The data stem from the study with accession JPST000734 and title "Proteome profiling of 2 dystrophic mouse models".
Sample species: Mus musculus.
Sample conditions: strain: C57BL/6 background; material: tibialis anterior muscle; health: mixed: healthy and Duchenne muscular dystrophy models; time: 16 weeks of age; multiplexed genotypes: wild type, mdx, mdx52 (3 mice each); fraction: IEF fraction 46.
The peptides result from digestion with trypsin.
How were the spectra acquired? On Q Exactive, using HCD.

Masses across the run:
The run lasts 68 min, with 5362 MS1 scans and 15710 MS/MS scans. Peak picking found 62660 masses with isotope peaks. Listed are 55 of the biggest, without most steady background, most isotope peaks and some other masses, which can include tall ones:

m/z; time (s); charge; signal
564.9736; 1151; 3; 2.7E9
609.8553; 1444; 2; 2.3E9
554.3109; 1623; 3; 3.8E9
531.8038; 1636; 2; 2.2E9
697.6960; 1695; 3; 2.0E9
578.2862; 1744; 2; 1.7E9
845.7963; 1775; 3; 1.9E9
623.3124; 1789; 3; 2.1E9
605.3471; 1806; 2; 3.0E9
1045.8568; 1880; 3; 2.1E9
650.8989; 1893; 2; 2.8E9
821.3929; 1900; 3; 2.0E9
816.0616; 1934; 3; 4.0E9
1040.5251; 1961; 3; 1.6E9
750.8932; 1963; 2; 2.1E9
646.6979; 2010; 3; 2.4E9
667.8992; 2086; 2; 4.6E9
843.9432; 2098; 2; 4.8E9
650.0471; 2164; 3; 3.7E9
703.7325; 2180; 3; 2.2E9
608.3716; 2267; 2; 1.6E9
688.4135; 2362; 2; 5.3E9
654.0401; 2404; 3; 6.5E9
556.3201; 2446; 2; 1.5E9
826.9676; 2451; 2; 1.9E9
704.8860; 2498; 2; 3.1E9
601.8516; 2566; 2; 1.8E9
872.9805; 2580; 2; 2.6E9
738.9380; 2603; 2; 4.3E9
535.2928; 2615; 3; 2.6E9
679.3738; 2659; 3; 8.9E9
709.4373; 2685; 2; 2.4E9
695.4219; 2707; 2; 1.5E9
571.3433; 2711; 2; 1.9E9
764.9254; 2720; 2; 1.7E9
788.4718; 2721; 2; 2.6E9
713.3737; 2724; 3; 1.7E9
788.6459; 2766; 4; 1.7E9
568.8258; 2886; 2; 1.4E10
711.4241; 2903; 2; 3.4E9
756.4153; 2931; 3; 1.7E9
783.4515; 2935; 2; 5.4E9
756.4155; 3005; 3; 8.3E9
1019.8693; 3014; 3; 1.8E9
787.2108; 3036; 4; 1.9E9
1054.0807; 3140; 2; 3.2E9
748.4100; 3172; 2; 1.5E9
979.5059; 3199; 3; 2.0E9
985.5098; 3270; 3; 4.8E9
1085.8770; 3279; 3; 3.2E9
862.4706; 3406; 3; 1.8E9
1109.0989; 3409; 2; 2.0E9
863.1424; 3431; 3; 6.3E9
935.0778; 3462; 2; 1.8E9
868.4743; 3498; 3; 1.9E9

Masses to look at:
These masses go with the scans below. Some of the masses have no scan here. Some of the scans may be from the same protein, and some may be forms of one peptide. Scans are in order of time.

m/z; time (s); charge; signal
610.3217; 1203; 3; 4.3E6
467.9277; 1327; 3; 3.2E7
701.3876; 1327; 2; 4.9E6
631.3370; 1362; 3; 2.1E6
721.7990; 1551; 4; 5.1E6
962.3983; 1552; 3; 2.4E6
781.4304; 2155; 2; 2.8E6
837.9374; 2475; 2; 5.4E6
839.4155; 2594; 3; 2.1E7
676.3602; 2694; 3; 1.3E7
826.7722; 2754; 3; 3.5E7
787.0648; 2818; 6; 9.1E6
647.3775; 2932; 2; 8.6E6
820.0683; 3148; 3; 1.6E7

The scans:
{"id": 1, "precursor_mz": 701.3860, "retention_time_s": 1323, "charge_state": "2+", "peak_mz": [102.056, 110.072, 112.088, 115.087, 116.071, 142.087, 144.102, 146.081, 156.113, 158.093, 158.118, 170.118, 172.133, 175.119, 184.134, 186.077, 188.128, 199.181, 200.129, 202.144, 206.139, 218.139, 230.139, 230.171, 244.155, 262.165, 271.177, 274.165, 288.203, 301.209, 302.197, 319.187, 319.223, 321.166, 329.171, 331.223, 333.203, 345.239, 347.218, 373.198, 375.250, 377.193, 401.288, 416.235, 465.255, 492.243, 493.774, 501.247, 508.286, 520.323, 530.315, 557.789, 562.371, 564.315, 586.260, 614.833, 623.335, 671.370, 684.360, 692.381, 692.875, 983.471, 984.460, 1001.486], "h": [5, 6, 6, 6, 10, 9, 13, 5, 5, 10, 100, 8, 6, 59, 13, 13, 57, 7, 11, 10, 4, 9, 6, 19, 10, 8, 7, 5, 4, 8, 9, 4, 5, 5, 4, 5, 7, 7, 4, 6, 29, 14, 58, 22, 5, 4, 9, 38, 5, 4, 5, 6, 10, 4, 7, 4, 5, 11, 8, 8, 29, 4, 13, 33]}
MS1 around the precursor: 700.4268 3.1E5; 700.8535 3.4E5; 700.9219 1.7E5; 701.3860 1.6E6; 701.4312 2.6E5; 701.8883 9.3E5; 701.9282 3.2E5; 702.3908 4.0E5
Top hit: (+229.16)-ADRENADIIR, very likely
Source protein: ATPase family AAA domain-containing protein 3A (Atad3a, Q925I1)
Assigned peaks: [(175.12, "y_1"), (288.20, "y_2"), (401.29, "y_3"), (493.77, "y_8(2+)"), (301.21, "b_1"), (416.24, "b_2"), (1001.49, "b_7"), (501.25, "b_7(2+)"), (557.79, "b_8(2+)"), (158.09, "y_1-NH3"), (271.18, "y_2-NH3"), (983.47, "b_7-H2O"), (984.46, "b_7-NH3"), (492.24, "b_7-H2O(2+)"), (692.38, "precursor-H2O(2+)"), (692.88, "precursor-NH3(2+)"), (102.06, "E immonium"), (112.09, "R-NH3 immonium"), (230.17, "whole tag")]

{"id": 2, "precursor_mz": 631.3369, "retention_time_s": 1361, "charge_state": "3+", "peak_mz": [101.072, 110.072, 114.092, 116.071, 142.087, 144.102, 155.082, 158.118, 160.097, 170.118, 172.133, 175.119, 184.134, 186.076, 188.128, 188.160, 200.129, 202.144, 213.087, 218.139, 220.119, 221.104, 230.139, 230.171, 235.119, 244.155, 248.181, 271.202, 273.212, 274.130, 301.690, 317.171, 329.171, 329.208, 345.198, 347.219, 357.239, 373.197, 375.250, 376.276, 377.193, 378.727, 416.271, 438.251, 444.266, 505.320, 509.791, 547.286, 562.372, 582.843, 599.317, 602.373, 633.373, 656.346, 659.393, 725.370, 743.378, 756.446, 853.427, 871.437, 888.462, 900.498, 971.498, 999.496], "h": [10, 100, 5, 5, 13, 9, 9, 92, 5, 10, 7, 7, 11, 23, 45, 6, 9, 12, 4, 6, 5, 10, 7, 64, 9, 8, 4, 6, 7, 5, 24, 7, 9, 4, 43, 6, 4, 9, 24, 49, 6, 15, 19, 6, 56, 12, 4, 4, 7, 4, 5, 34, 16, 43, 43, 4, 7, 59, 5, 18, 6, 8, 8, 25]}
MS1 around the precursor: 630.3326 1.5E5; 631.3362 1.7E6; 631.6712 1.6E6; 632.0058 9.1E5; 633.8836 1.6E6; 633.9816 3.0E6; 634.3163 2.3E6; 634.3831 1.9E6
Top hit: (+229.16)-DVPDSQQHPGPEK(+229.16), near certain
Source protein: Bromodomain-containing protein 4 (Brd4, Q9ESU6)
Assigned peaks: [(376.28, "y_1"), (505.32, "y_2"), (602.37, "y_3"), (301.69, "y_3(2+)"), (659.39, "y_4"), (756.45, "y_5"), (378.73, "y_5(2+)"), (345.20, "b_1"), (444.27, "b_2"), (656.35, "b_4"), (743.38, "b_5"), (871.44, "b_6"), (999.50, "b_7"), (244.16, "y_2-H2O(2+)"), (438.25, "y_6-H2O(2+)"), (725.37, "b_5-H2O"), (853.43, "b_6-H2O"), (416.27, "a_2"), (971.50, "a_7"), (155.08, "PG internal"), (213.09, "PD internal"), (235.12, "HP internal"), (101.07, "Q immonium"), (110.07, "H immonium"), (230.17, "whole tag")]

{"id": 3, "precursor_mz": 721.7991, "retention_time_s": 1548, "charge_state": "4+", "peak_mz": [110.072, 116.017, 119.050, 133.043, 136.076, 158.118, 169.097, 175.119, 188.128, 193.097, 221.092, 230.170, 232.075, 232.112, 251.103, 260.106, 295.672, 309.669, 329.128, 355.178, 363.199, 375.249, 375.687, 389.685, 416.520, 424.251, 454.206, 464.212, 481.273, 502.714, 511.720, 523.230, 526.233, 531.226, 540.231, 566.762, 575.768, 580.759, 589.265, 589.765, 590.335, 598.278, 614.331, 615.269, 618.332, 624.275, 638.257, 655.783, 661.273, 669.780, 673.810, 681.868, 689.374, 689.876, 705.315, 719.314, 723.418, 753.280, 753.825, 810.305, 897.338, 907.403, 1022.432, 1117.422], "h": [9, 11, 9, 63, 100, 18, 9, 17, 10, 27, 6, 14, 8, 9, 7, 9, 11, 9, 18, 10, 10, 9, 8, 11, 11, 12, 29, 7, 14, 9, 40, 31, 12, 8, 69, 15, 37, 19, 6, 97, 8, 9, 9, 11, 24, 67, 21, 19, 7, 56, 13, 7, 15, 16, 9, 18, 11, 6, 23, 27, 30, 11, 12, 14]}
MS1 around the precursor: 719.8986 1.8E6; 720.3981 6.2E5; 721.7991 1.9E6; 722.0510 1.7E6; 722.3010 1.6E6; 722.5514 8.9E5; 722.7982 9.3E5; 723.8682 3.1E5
Top hit: (+229.16)-GHGHC(+57.02)EN(+0.98)GVC(+57.02)VC(+57.02)AVGYSGDDC(+57.02)STR, near certain
Source protein: Tenascin XB (Tnxb, A0A5F8MPH8)
Assigned peaks: [(175.12, "y_1"), (363.20, "y_3"), (523.23, "y_4"), (638.26, "y_5"), (753.28, "y_6"), (810.31, "y_7"), (897.34, "y_8"), (1117.42, "y_10"), (424.25, "b_2"), (481.27, "b_3"), (618.33, "b_4"), (309.67, "b_4(2+)"), (389.69, "b_5(2+)"), (907.40, "b_6"), (454.21, "b_6(2+)"), (1022.43, "b_7"), (511.72, "b_7(2+)"), (540.23, "b_8(2+)"), (589.77, "b_9(2+)"), (669.78, "b_10(2+)"), (719.31, "b_11(2+)"), (502.71, "b_7-H2O(2+)"), (531.23, "b_8-H2O(2+)"), (580.76, "b_9-H2O(2+)"), (661.27, "b_10-NH3(2+)"), (590.34, "a_4"), (193.10, "GY-CO internal"), (221.09, "GY internal"), (232.08, "C(+57.02)A internal"), (232.11, "VC(+57.02)-CO internal"), (251.10, "YS internal"), (260.11, "VC(+57.02) internal"), (110.07, "H immonium"), (133.04, "C(cam) immonium"), (136.08, "Y immonium"), (230.17, "whole tag")]

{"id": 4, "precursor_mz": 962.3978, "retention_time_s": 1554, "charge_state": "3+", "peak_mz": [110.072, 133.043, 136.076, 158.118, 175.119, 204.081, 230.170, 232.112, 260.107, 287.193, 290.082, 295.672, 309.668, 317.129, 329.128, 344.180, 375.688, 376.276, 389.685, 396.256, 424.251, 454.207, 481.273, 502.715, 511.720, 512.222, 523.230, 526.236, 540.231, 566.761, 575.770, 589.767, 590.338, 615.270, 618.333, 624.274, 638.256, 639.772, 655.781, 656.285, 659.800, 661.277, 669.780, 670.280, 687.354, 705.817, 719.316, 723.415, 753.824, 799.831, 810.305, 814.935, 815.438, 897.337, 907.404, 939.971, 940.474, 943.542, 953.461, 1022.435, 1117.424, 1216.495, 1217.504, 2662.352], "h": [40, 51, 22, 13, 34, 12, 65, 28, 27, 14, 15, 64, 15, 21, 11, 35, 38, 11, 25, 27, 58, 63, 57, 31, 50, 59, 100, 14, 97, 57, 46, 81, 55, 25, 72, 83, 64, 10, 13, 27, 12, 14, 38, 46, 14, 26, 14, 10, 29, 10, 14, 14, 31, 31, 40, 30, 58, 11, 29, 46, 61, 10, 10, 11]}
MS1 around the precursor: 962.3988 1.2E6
Top hit: (+229.16)-GHGHC(+57.02)EN(+0.98)GVC(+57.02)VC(+57.02)AVGYSGDDC(+57.02)STR isolated at M+1, very likely
Source protein: Tenascin XB (Tnxb, A0A5F8MPH8)
Assigned peaks: [(175.12, "y_1"), (523.23, "y_4"), (638.26, "y_5"), (810.31, "y_7"), (897.34, "y_8"), (1117.42, "y_10"), (1216.50, "y_11"), (287.19, "b_1"), (424.25, "b_2"), (481.27, "b_3"), (618.33, "b_4"), (309.67, "b_4(2+)"), (389.69, "b_5(2+)"), (907.40, "b_6"), (454.21, "b_6(2+)"), (1022.44, "b_7"), (511.72, "b_7(2+)"), (540.23, "b_8(2+)"), (589.77, "b_9(2+)"), (669.78, "b_10(2+)"), (719.32, "b_11(2+)"), (502.72, "b_7-H2O(2+)"), (396.26, "a_2"), (590.34, "a_4"), (232.11, "VC(+57.02)-CO internal"), (260.11, "VC(+57.02) internal"), (290.08, "C(+57.02)E internal"), (317.13, "GVC(+57.02) internal"), (110.07, "H immonium"), (133.04, "C(cam) immonium"), (136.08, "Y immonium"), (230.17, "whole tag"), (512.22, "b_7(2+)+i"), (670.28, "b_10(2+)+i"), (1217.50, "y_11+i")]

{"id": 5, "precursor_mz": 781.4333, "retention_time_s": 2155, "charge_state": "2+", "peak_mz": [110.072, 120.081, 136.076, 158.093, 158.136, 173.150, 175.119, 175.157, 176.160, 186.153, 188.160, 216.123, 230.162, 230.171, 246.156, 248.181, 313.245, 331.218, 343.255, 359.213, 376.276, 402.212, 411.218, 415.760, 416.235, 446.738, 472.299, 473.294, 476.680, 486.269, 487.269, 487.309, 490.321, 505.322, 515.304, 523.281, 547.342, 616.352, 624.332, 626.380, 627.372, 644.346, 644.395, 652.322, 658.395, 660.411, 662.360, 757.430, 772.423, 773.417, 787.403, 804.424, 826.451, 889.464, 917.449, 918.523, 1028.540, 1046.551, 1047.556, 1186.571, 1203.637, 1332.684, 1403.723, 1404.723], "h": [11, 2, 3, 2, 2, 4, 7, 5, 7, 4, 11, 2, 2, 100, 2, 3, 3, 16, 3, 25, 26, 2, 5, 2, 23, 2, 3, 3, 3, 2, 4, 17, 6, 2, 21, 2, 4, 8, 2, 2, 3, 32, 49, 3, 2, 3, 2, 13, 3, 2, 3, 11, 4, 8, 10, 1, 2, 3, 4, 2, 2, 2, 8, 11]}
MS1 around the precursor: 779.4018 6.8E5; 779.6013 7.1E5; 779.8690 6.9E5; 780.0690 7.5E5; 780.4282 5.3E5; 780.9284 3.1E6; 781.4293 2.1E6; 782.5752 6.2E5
Top hit: (+229.16)-EGVELC(+57.02)PGNK(+229.16) isolated at M+1, near certain
Source protein: Obscurin-like protein 1 (Obsl1, D3YYU8)
Assigned peaks: [(376.28, "y_1"), (490.32, "y_2"), (547.34, "y_3"), (644.40, "y_4"), (804.42, "y_5"), (1046.55, "y_7"), (359.21, "b_1"), (416.24, "b_2"), (515.30, "b_3"), (644.35, "b_4"), (757.43, "b_5"), (473.29, "y_2-NH3"), (626.38, "y_4-H2O"), (627.37, "y_4-NH3"), (787.40, "y_5-NH3"), (1028.54, "y_7-H2O"), (331.22, "a_1"), (487.31, "a_3"), (616.35, "a_4"), (230.17, "whole tag"), (1047.56, "y_7+i")]

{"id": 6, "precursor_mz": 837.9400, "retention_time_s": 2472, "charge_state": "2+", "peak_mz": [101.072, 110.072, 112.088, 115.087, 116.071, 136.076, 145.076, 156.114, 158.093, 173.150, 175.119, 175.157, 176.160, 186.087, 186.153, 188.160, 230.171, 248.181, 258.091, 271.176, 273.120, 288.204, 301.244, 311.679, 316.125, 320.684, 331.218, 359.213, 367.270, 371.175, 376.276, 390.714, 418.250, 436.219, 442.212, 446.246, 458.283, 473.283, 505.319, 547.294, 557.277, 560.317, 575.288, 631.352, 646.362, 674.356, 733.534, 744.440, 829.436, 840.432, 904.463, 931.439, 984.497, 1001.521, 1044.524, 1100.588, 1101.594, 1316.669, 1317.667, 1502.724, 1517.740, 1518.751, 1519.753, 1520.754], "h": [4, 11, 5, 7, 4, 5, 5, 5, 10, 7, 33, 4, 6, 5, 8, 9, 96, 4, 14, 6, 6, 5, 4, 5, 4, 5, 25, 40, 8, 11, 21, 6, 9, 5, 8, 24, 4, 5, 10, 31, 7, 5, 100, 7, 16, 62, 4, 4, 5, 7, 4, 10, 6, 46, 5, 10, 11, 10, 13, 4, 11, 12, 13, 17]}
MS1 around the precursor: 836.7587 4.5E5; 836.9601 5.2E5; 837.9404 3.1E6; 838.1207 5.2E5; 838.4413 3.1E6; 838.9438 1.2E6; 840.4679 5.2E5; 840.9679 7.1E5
Top hit: (+229.16)-ESEVPC(+57.02)IASGQLR, near certain
Source protein: Scavenger receptor cysteine-rich type 1 protein M130 (Cd163, Q2VLH6)
Assigned peaks: [(175.12, "y_1"), (288.20, "y_2"), (473.28, "y_4"), (560.32, "y_5"), (631.35, "y_6"), (744.44, "y_7"), (904.46, "y_8"), (1001.52, "y_9"), (1100.59, "y_10"), (1316.67, "y_12"), (359.21, "b_1"), (446.25, "b_2"), (575.29, "b_3"), (674.36, "b_4"), (931.44, "b_6"), (1044.52, "b_7"), (158.09, "y_1-NH3"), (271.18, "y_2-NH3"), (984.50, "y_9-NH3"), (557.28, "b_3-H2O"), (331.22, "a_1"), (418.25, "a_2"), (547.29, "a_3"), (646.36, "a_4"), (186.09, "GQ internal"), (258.09, "PC(+57.02) internal"), (273.12, "SGQ internal"), (371.18, "PC(+57.02)I internal"), (442.21, "PC(+57.02)IA internal"), (101.07, "Q immonium"), (112.09, "R-NH3 immonium"), (230.17, "whole tag"), (1101.59, "y_10+i"), (1317.67, "y_12+i")]

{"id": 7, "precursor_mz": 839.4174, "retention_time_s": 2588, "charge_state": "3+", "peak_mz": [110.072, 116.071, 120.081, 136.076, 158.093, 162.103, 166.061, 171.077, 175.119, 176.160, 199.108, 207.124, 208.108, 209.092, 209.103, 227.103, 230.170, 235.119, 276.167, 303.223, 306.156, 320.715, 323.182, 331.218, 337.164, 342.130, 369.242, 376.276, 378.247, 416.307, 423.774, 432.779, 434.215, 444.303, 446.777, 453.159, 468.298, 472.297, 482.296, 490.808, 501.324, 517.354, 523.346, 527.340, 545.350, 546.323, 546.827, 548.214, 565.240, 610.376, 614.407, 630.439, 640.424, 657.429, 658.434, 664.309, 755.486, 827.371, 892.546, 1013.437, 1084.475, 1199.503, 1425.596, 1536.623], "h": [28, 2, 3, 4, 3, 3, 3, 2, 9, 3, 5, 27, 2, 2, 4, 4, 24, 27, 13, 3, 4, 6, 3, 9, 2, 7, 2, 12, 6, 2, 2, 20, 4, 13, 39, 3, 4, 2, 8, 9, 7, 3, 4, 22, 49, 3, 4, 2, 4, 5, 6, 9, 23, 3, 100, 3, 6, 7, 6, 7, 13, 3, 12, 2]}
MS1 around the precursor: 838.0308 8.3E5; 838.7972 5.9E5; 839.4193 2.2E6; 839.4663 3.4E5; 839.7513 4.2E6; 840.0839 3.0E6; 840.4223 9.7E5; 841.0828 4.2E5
Top hit: (+229.16)-TLTLPHAQPEDAGEYVC(+57.02)ETR, near certain
Source protein: Obscurin-like protein 1 (Obsl1, D3YYU8)
Assigned peaks: [(175.12, "y_1"), (276.17, "y_2"), (565.24, "y_4"), (664.31, "y_5"), (827.37, "y_6"), (1013.44, "y_8"), (1084.48, "y_9"), (1199.50, "y_10"), (1425.60, "y_12"), (331.22, "b_1"), (444.30, "b_2"), (545.35, "b_3"), (658.43, "b_4"), (755.49, "b_5"), (892.55, "b_6"), (446.78, "b_6(2+)"), (482.30, "b_7(2+)"), (546.32, "b_8(2+)"), (158.09, "y_1-NH3"), (548.21, "y_4-NH3"), (1536.62, "y_13-NH3"), (527.34, "b_3-H2O"), (640.42, "b_4-H2O"), (303.22, "a_1"), (416.31, "a_2"), (517.35, "a_3"), (630.44, "a_4"), (199.11, "PE-CO internal"), (207.12, "PH-CO internal"), (209.09, "PE-H2O internal"), (209.10, "HA internal"), (227.10, "PE internal"), (235.12, "PH internal"), (306.16, "PHA internal"), (337.16, "HAQ internal"), (342.13, "PED internal"), (434.22, "PHAQ internal"), (110.07, "H immonium"), (136.08, "Y immonium"), (230.17, "whole tag"), (546.83, "b_8(2+)+i")]

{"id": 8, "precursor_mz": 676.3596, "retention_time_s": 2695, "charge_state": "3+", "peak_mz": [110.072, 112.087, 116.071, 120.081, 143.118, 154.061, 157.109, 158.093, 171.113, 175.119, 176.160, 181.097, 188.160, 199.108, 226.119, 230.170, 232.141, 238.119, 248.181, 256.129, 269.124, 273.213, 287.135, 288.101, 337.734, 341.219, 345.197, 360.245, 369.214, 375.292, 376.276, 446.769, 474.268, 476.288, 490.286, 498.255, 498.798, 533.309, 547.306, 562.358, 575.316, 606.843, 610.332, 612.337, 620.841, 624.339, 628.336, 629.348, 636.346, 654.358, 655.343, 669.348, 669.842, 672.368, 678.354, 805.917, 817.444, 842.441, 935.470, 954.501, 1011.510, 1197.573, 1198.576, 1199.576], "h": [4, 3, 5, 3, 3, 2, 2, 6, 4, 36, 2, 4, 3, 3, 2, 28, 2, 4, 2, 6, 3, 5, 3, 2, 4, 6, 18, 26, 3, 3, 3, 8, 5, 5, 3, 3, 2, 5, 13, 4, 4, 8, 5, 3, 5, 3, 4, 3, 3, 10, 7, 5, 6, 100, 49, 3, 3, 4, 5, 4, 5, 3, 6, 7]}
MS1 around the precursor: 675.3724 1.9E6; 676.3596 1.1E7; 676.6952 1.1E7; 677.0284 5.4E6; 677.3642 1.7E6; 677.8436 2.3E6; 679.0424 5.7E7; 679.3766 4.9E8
Top hit: (+229.16)-DK(+229.16)W(+3.99)SNFDPTGLER, very likely
Source protein: ATPase family AAA domain-containing protein 3A (Atad3a, Q925I1)
Assigned peaks: [(175.12, "y_1"), (474.27, "y_4"), (575.32, "y_5"), (672.37, "y_6"), (345.20, "b_1"), (446.77, "b_3(2+)"), (490.29, "b_4(2+)"), (547.31, "b_5(2+)"), (620.84, "b_6(2+)"), (678.35, "b_7(2+)"), (805.92, "b_10(2+)"), (157.11, "y_1-H2O"), (158.09, "y_1-NH3"), (287.14, "y_2-NH3"), (654.36, "y_6-H2O"), (655.34, "y_6-NH3"), (669.35, "b_7-H2O(2+)"), (669.84, "b_7-NH3(2+)"), (143.12, "GL-CO internal"), (171.11, "GL internal"), (181.10, "PT-H2O internal"), (199.11, "PT internal"), (238.12, "PTG-H2O internal"), (256.13, "PTG internal"), (369.21, "PTGL internal"), (498.26, "PTGLE internal"), (112.09, "R-NH3 immonium"), (120.08, "F immonium"), (230.17, "whole tag")]

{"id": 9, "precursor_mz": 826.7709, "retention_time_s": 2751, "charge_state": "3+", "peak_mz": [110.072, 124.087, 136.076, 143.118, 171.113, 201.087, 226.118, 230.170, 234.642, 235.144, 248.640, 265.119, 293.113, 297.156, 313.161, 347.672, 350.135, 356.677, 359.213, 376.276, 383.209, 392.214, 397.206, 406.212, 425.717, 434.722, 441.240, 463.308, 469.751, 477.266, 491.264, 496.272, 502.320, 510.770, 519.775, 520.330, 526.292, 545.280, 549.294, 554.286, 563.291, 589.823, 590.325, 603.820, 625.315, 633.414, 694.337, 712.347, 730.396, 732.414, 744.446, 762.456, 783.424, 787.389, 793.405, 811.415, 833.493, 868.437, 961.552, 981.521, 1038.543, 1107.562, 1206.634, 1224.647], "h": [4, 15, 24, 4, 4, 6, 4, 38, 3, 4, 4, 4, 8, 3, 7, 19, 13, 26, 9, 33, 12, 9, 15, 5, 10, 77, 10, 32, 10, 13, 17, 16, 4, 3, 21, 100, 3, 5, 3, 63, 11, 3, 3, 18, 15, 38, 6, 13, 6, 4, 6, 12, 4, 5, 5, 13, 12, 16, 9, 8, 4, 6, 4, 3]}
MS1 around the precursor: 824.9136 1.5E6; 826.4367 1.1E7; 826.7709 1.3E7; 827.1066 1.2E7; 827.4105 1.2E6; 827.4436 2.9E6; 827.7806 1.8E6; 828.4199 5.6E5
Top hit: (+229.16)-EHESVGLGSVYEGAAEIGSK(+229.16) isolated at M+1, near certain
Source protein: Immunoglobulin-like and fibronectin type III domain-containing protein 1 (Igfn1, Q3KNY0)
Assigned peaks: [(376.28, "y_1"), (463.31, "y_2"), (520.33, "y_3"), (633.41, "y_4"), (762.46, "y_5"), (833.49, "y_6"), (961.55, "y_8"), (359.21, "b_1"), (496.27, "b_2"), (248.64, "b_2(2+)"), (625.32, "b_3"), (313.16, "b_3(2+)"), (712.35, "b_4"), (356.68, "b_4(2+)"), (811.42, "b_5"), (406.21, "b_5(2+)"), (868.44, "b_6"), (434.72, "b_6(2+)"), (981.52, "b_7"), (491.26, "b_7(2+)"), (1038.54, "b_8"), (519.78, "b_8(2+)"), (563.29, "b_9(2+)"), (1224.65, "b_10"), (787.39, "b_13(2+)"), (502.32, "y_3-H2O"), (744.45, "y_5-H2O"), (694.34, "b_4-H2O"), (347.67, "b_4-H2O(2+)"), (793.41, "b_5-H2O"), (397.21, "b_5-H2O(2+)"), (425.72, "b_6-H2O(2+)"), (510.77, "b_8-H2O(2+)"), (1107.56, "b_9-H2O"), (554.29, "b_9-H2O(2+)"), (1206.63, "b_10-H2O"), (603.82, "b_10-H2O(2+)"), (783.42, "a_5"), (143.12, "GL-CO internal"), (171.11, "GL internal"), (201.09, "AE internal"), (265.12, "YE-CO internal"), (293.11, "YE internal"), (350.14, "YEG internal"), (110.07, "H immonium"), (136.08, "Y immonium"), (230.17, "whole tag")]

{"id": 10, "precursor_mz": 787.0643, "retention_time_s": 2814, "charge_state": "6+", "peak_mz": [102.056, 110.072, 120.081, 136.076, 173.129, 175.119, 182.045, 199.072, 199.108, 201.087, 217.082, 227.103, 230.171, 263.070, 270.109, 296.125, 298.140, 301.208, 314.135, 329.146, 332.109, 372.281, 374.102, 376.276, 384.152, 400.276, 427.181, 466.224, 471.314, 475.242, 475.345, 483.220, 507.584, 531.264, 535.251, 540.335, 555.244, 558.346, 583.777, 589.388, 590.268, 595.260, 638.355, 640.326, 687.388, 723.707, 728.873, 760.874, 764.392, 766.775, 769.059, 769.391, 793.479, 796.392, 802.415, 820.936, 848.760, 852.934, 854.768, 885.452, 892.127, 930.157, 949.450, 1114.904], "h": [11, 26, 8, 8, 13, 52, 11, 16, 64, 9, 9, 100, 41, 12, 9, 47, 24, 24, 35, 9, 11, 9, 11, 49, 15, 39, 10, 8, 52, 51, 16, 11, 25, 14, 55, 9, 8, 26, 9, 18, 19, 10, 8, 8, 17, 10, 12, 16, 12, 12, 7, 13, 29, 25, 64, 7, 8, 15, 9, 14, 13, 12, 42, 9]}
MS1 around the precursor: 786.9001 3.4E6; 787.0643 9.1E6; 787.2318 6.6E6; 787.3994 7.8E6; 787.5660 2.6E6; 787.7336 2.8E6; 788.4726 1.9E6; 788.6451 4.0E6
Top hit: (+229.16)-AVASEDM(+15.99)PESLPEAEQLLQQHAAIK(+229.16)EEIDAHRDDYHR isolated at M+1, very likely
Source protein: Spectrin beta chain, erythrocytic (Sptb, P15508)
Assigned peaks: [(175.12, "y_1"), (475.24, "y_3"), (590.27, "y_4"), (535.25, "y_8(2+)"), (769.06, "y_17(3+)"), (892.13, "y_20(3+)"), (301.21, "b_1"), (400.28, "b_2"), (471.31, "b_3"), (558.35, "b_4"), (687.39, "b_5"), (802.42, "b_6"), (949.45, "b_7"), (540.34, "b_4-H2O"), (885.45, "b_7-CH4SO"), (372.28, "a_2"), (296.13, "PES-H2O internal"), (298.14, "PEA internal"), (314.14, "PES internal"), (329.15, "AEQ internal"), (332.11, "SED internal"), (427.18, "PEAE internal"), (555.24, "PEAEQ internal"), (102.06, "E immonium"), (110.07, "H immonium"), (136.08, "Y immonium"), (230.17, "whole tag"), (769.39, "y_17(3+)+i")]

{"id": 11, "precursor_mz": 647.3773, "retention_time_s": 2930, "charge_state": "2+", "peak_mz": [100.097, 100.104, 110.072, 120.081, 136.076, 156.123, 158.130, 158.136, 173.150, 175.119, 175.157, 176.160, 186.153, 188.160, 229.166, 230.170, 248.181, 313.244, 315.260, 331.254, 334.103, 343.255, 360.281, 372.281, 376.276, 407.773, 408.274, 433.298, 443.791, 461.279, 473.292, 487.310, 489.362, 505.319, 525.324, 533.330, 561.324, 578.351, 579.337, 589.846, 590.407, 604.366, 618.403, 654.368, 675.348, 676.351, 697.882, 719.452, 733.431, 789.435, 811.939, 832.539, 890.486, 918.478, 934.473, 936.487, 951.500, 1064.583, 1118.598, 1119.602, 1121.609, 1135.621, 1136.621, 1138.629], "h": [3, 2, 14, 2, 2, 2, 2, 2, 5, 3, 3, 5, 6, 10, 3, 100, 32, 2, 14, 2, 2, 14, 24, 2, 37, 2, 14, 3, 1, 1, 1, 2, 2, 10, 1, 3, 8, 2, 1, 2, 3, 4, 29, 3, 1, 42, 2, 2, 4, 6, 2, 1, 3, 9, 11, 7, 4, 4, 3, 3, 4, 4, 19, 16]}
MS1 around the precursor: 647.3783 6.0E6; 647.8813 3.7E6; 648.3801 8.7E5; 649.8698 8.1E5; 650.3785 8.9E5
Top hit: not identified

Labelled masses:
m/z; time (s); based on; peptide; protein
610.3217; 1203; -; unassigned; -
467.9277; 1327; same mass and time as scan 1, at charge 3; (+229.16)-ADRENADIIR; Atad3a
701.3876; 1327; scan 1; (+229.16)-ADRENADIIR; Atad3a
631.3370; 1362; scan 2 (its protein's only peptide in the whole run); (+229.16)-DVPDSQQHPGPEK(+229.16); Brd4 (rests on one peptide)
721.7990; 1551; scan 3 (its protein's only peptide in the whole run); (+229.16)-GHGHC(+57.02)EN(+0.98)GVC(+57.02)VC(+57.02)AVGYSGDDC(+57.02)STR; Tnxb (rests on one peptide)
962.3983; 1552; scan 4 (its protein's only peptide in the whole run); (+229.16)-GHGHC(+57.02)EN(+0.98)GVC(+57.02)VC(+57.02)AVGYSGDDC(+57.02)STR isolated at M+1; Tnxb (rests on one peptide)
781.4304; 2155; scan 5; (+229.16)-EGVELC(+57.02)PGNK(+229.16) isolated at M+1; Obsl1
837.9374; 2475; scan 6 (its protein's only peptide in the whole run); (+229.16)-ESEVPC(+57.02)IASGQLR; Cd163 (rests on one peptide)
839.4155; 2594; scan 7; (+229.16)-TLTLPHAQPEDAGEYVC(+57.02)ETR; Obsl1
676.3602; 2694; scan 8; (+229.16)-DK(+229.16)W(+3.99)SNFDPTGLER; Atad3a
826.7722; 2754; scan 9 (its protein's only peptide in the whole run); (+229.16)-EHESVGLGSVYEGAAEIGSK(+229.16) isolated at M+1; Igfn1 (rests on one peptide)
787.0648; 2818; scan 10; (+229.16)-AVASEDM(+15.99)PESLPEAEQLLQQHAAIK(+229.16)EEIDAHRDDYHR isolated at M+1; Sptb
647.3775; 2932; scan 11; unassigned; -
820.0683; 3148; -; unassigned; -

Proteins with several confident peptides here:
- Scans 1 and 8: 2 peptides of ATPase family AAA domain-containing protein 3A (Atad3a, Q925I1). These scans cover residues 44-56 and 198-207 of its 591 residues.
- Scans 5 and 7: 2 peptides of Obscurin-like protein 1 (Obsl1, D3YYU8). These scans cover residues 1137-1156 and 1752-1761 of its 1804 residues.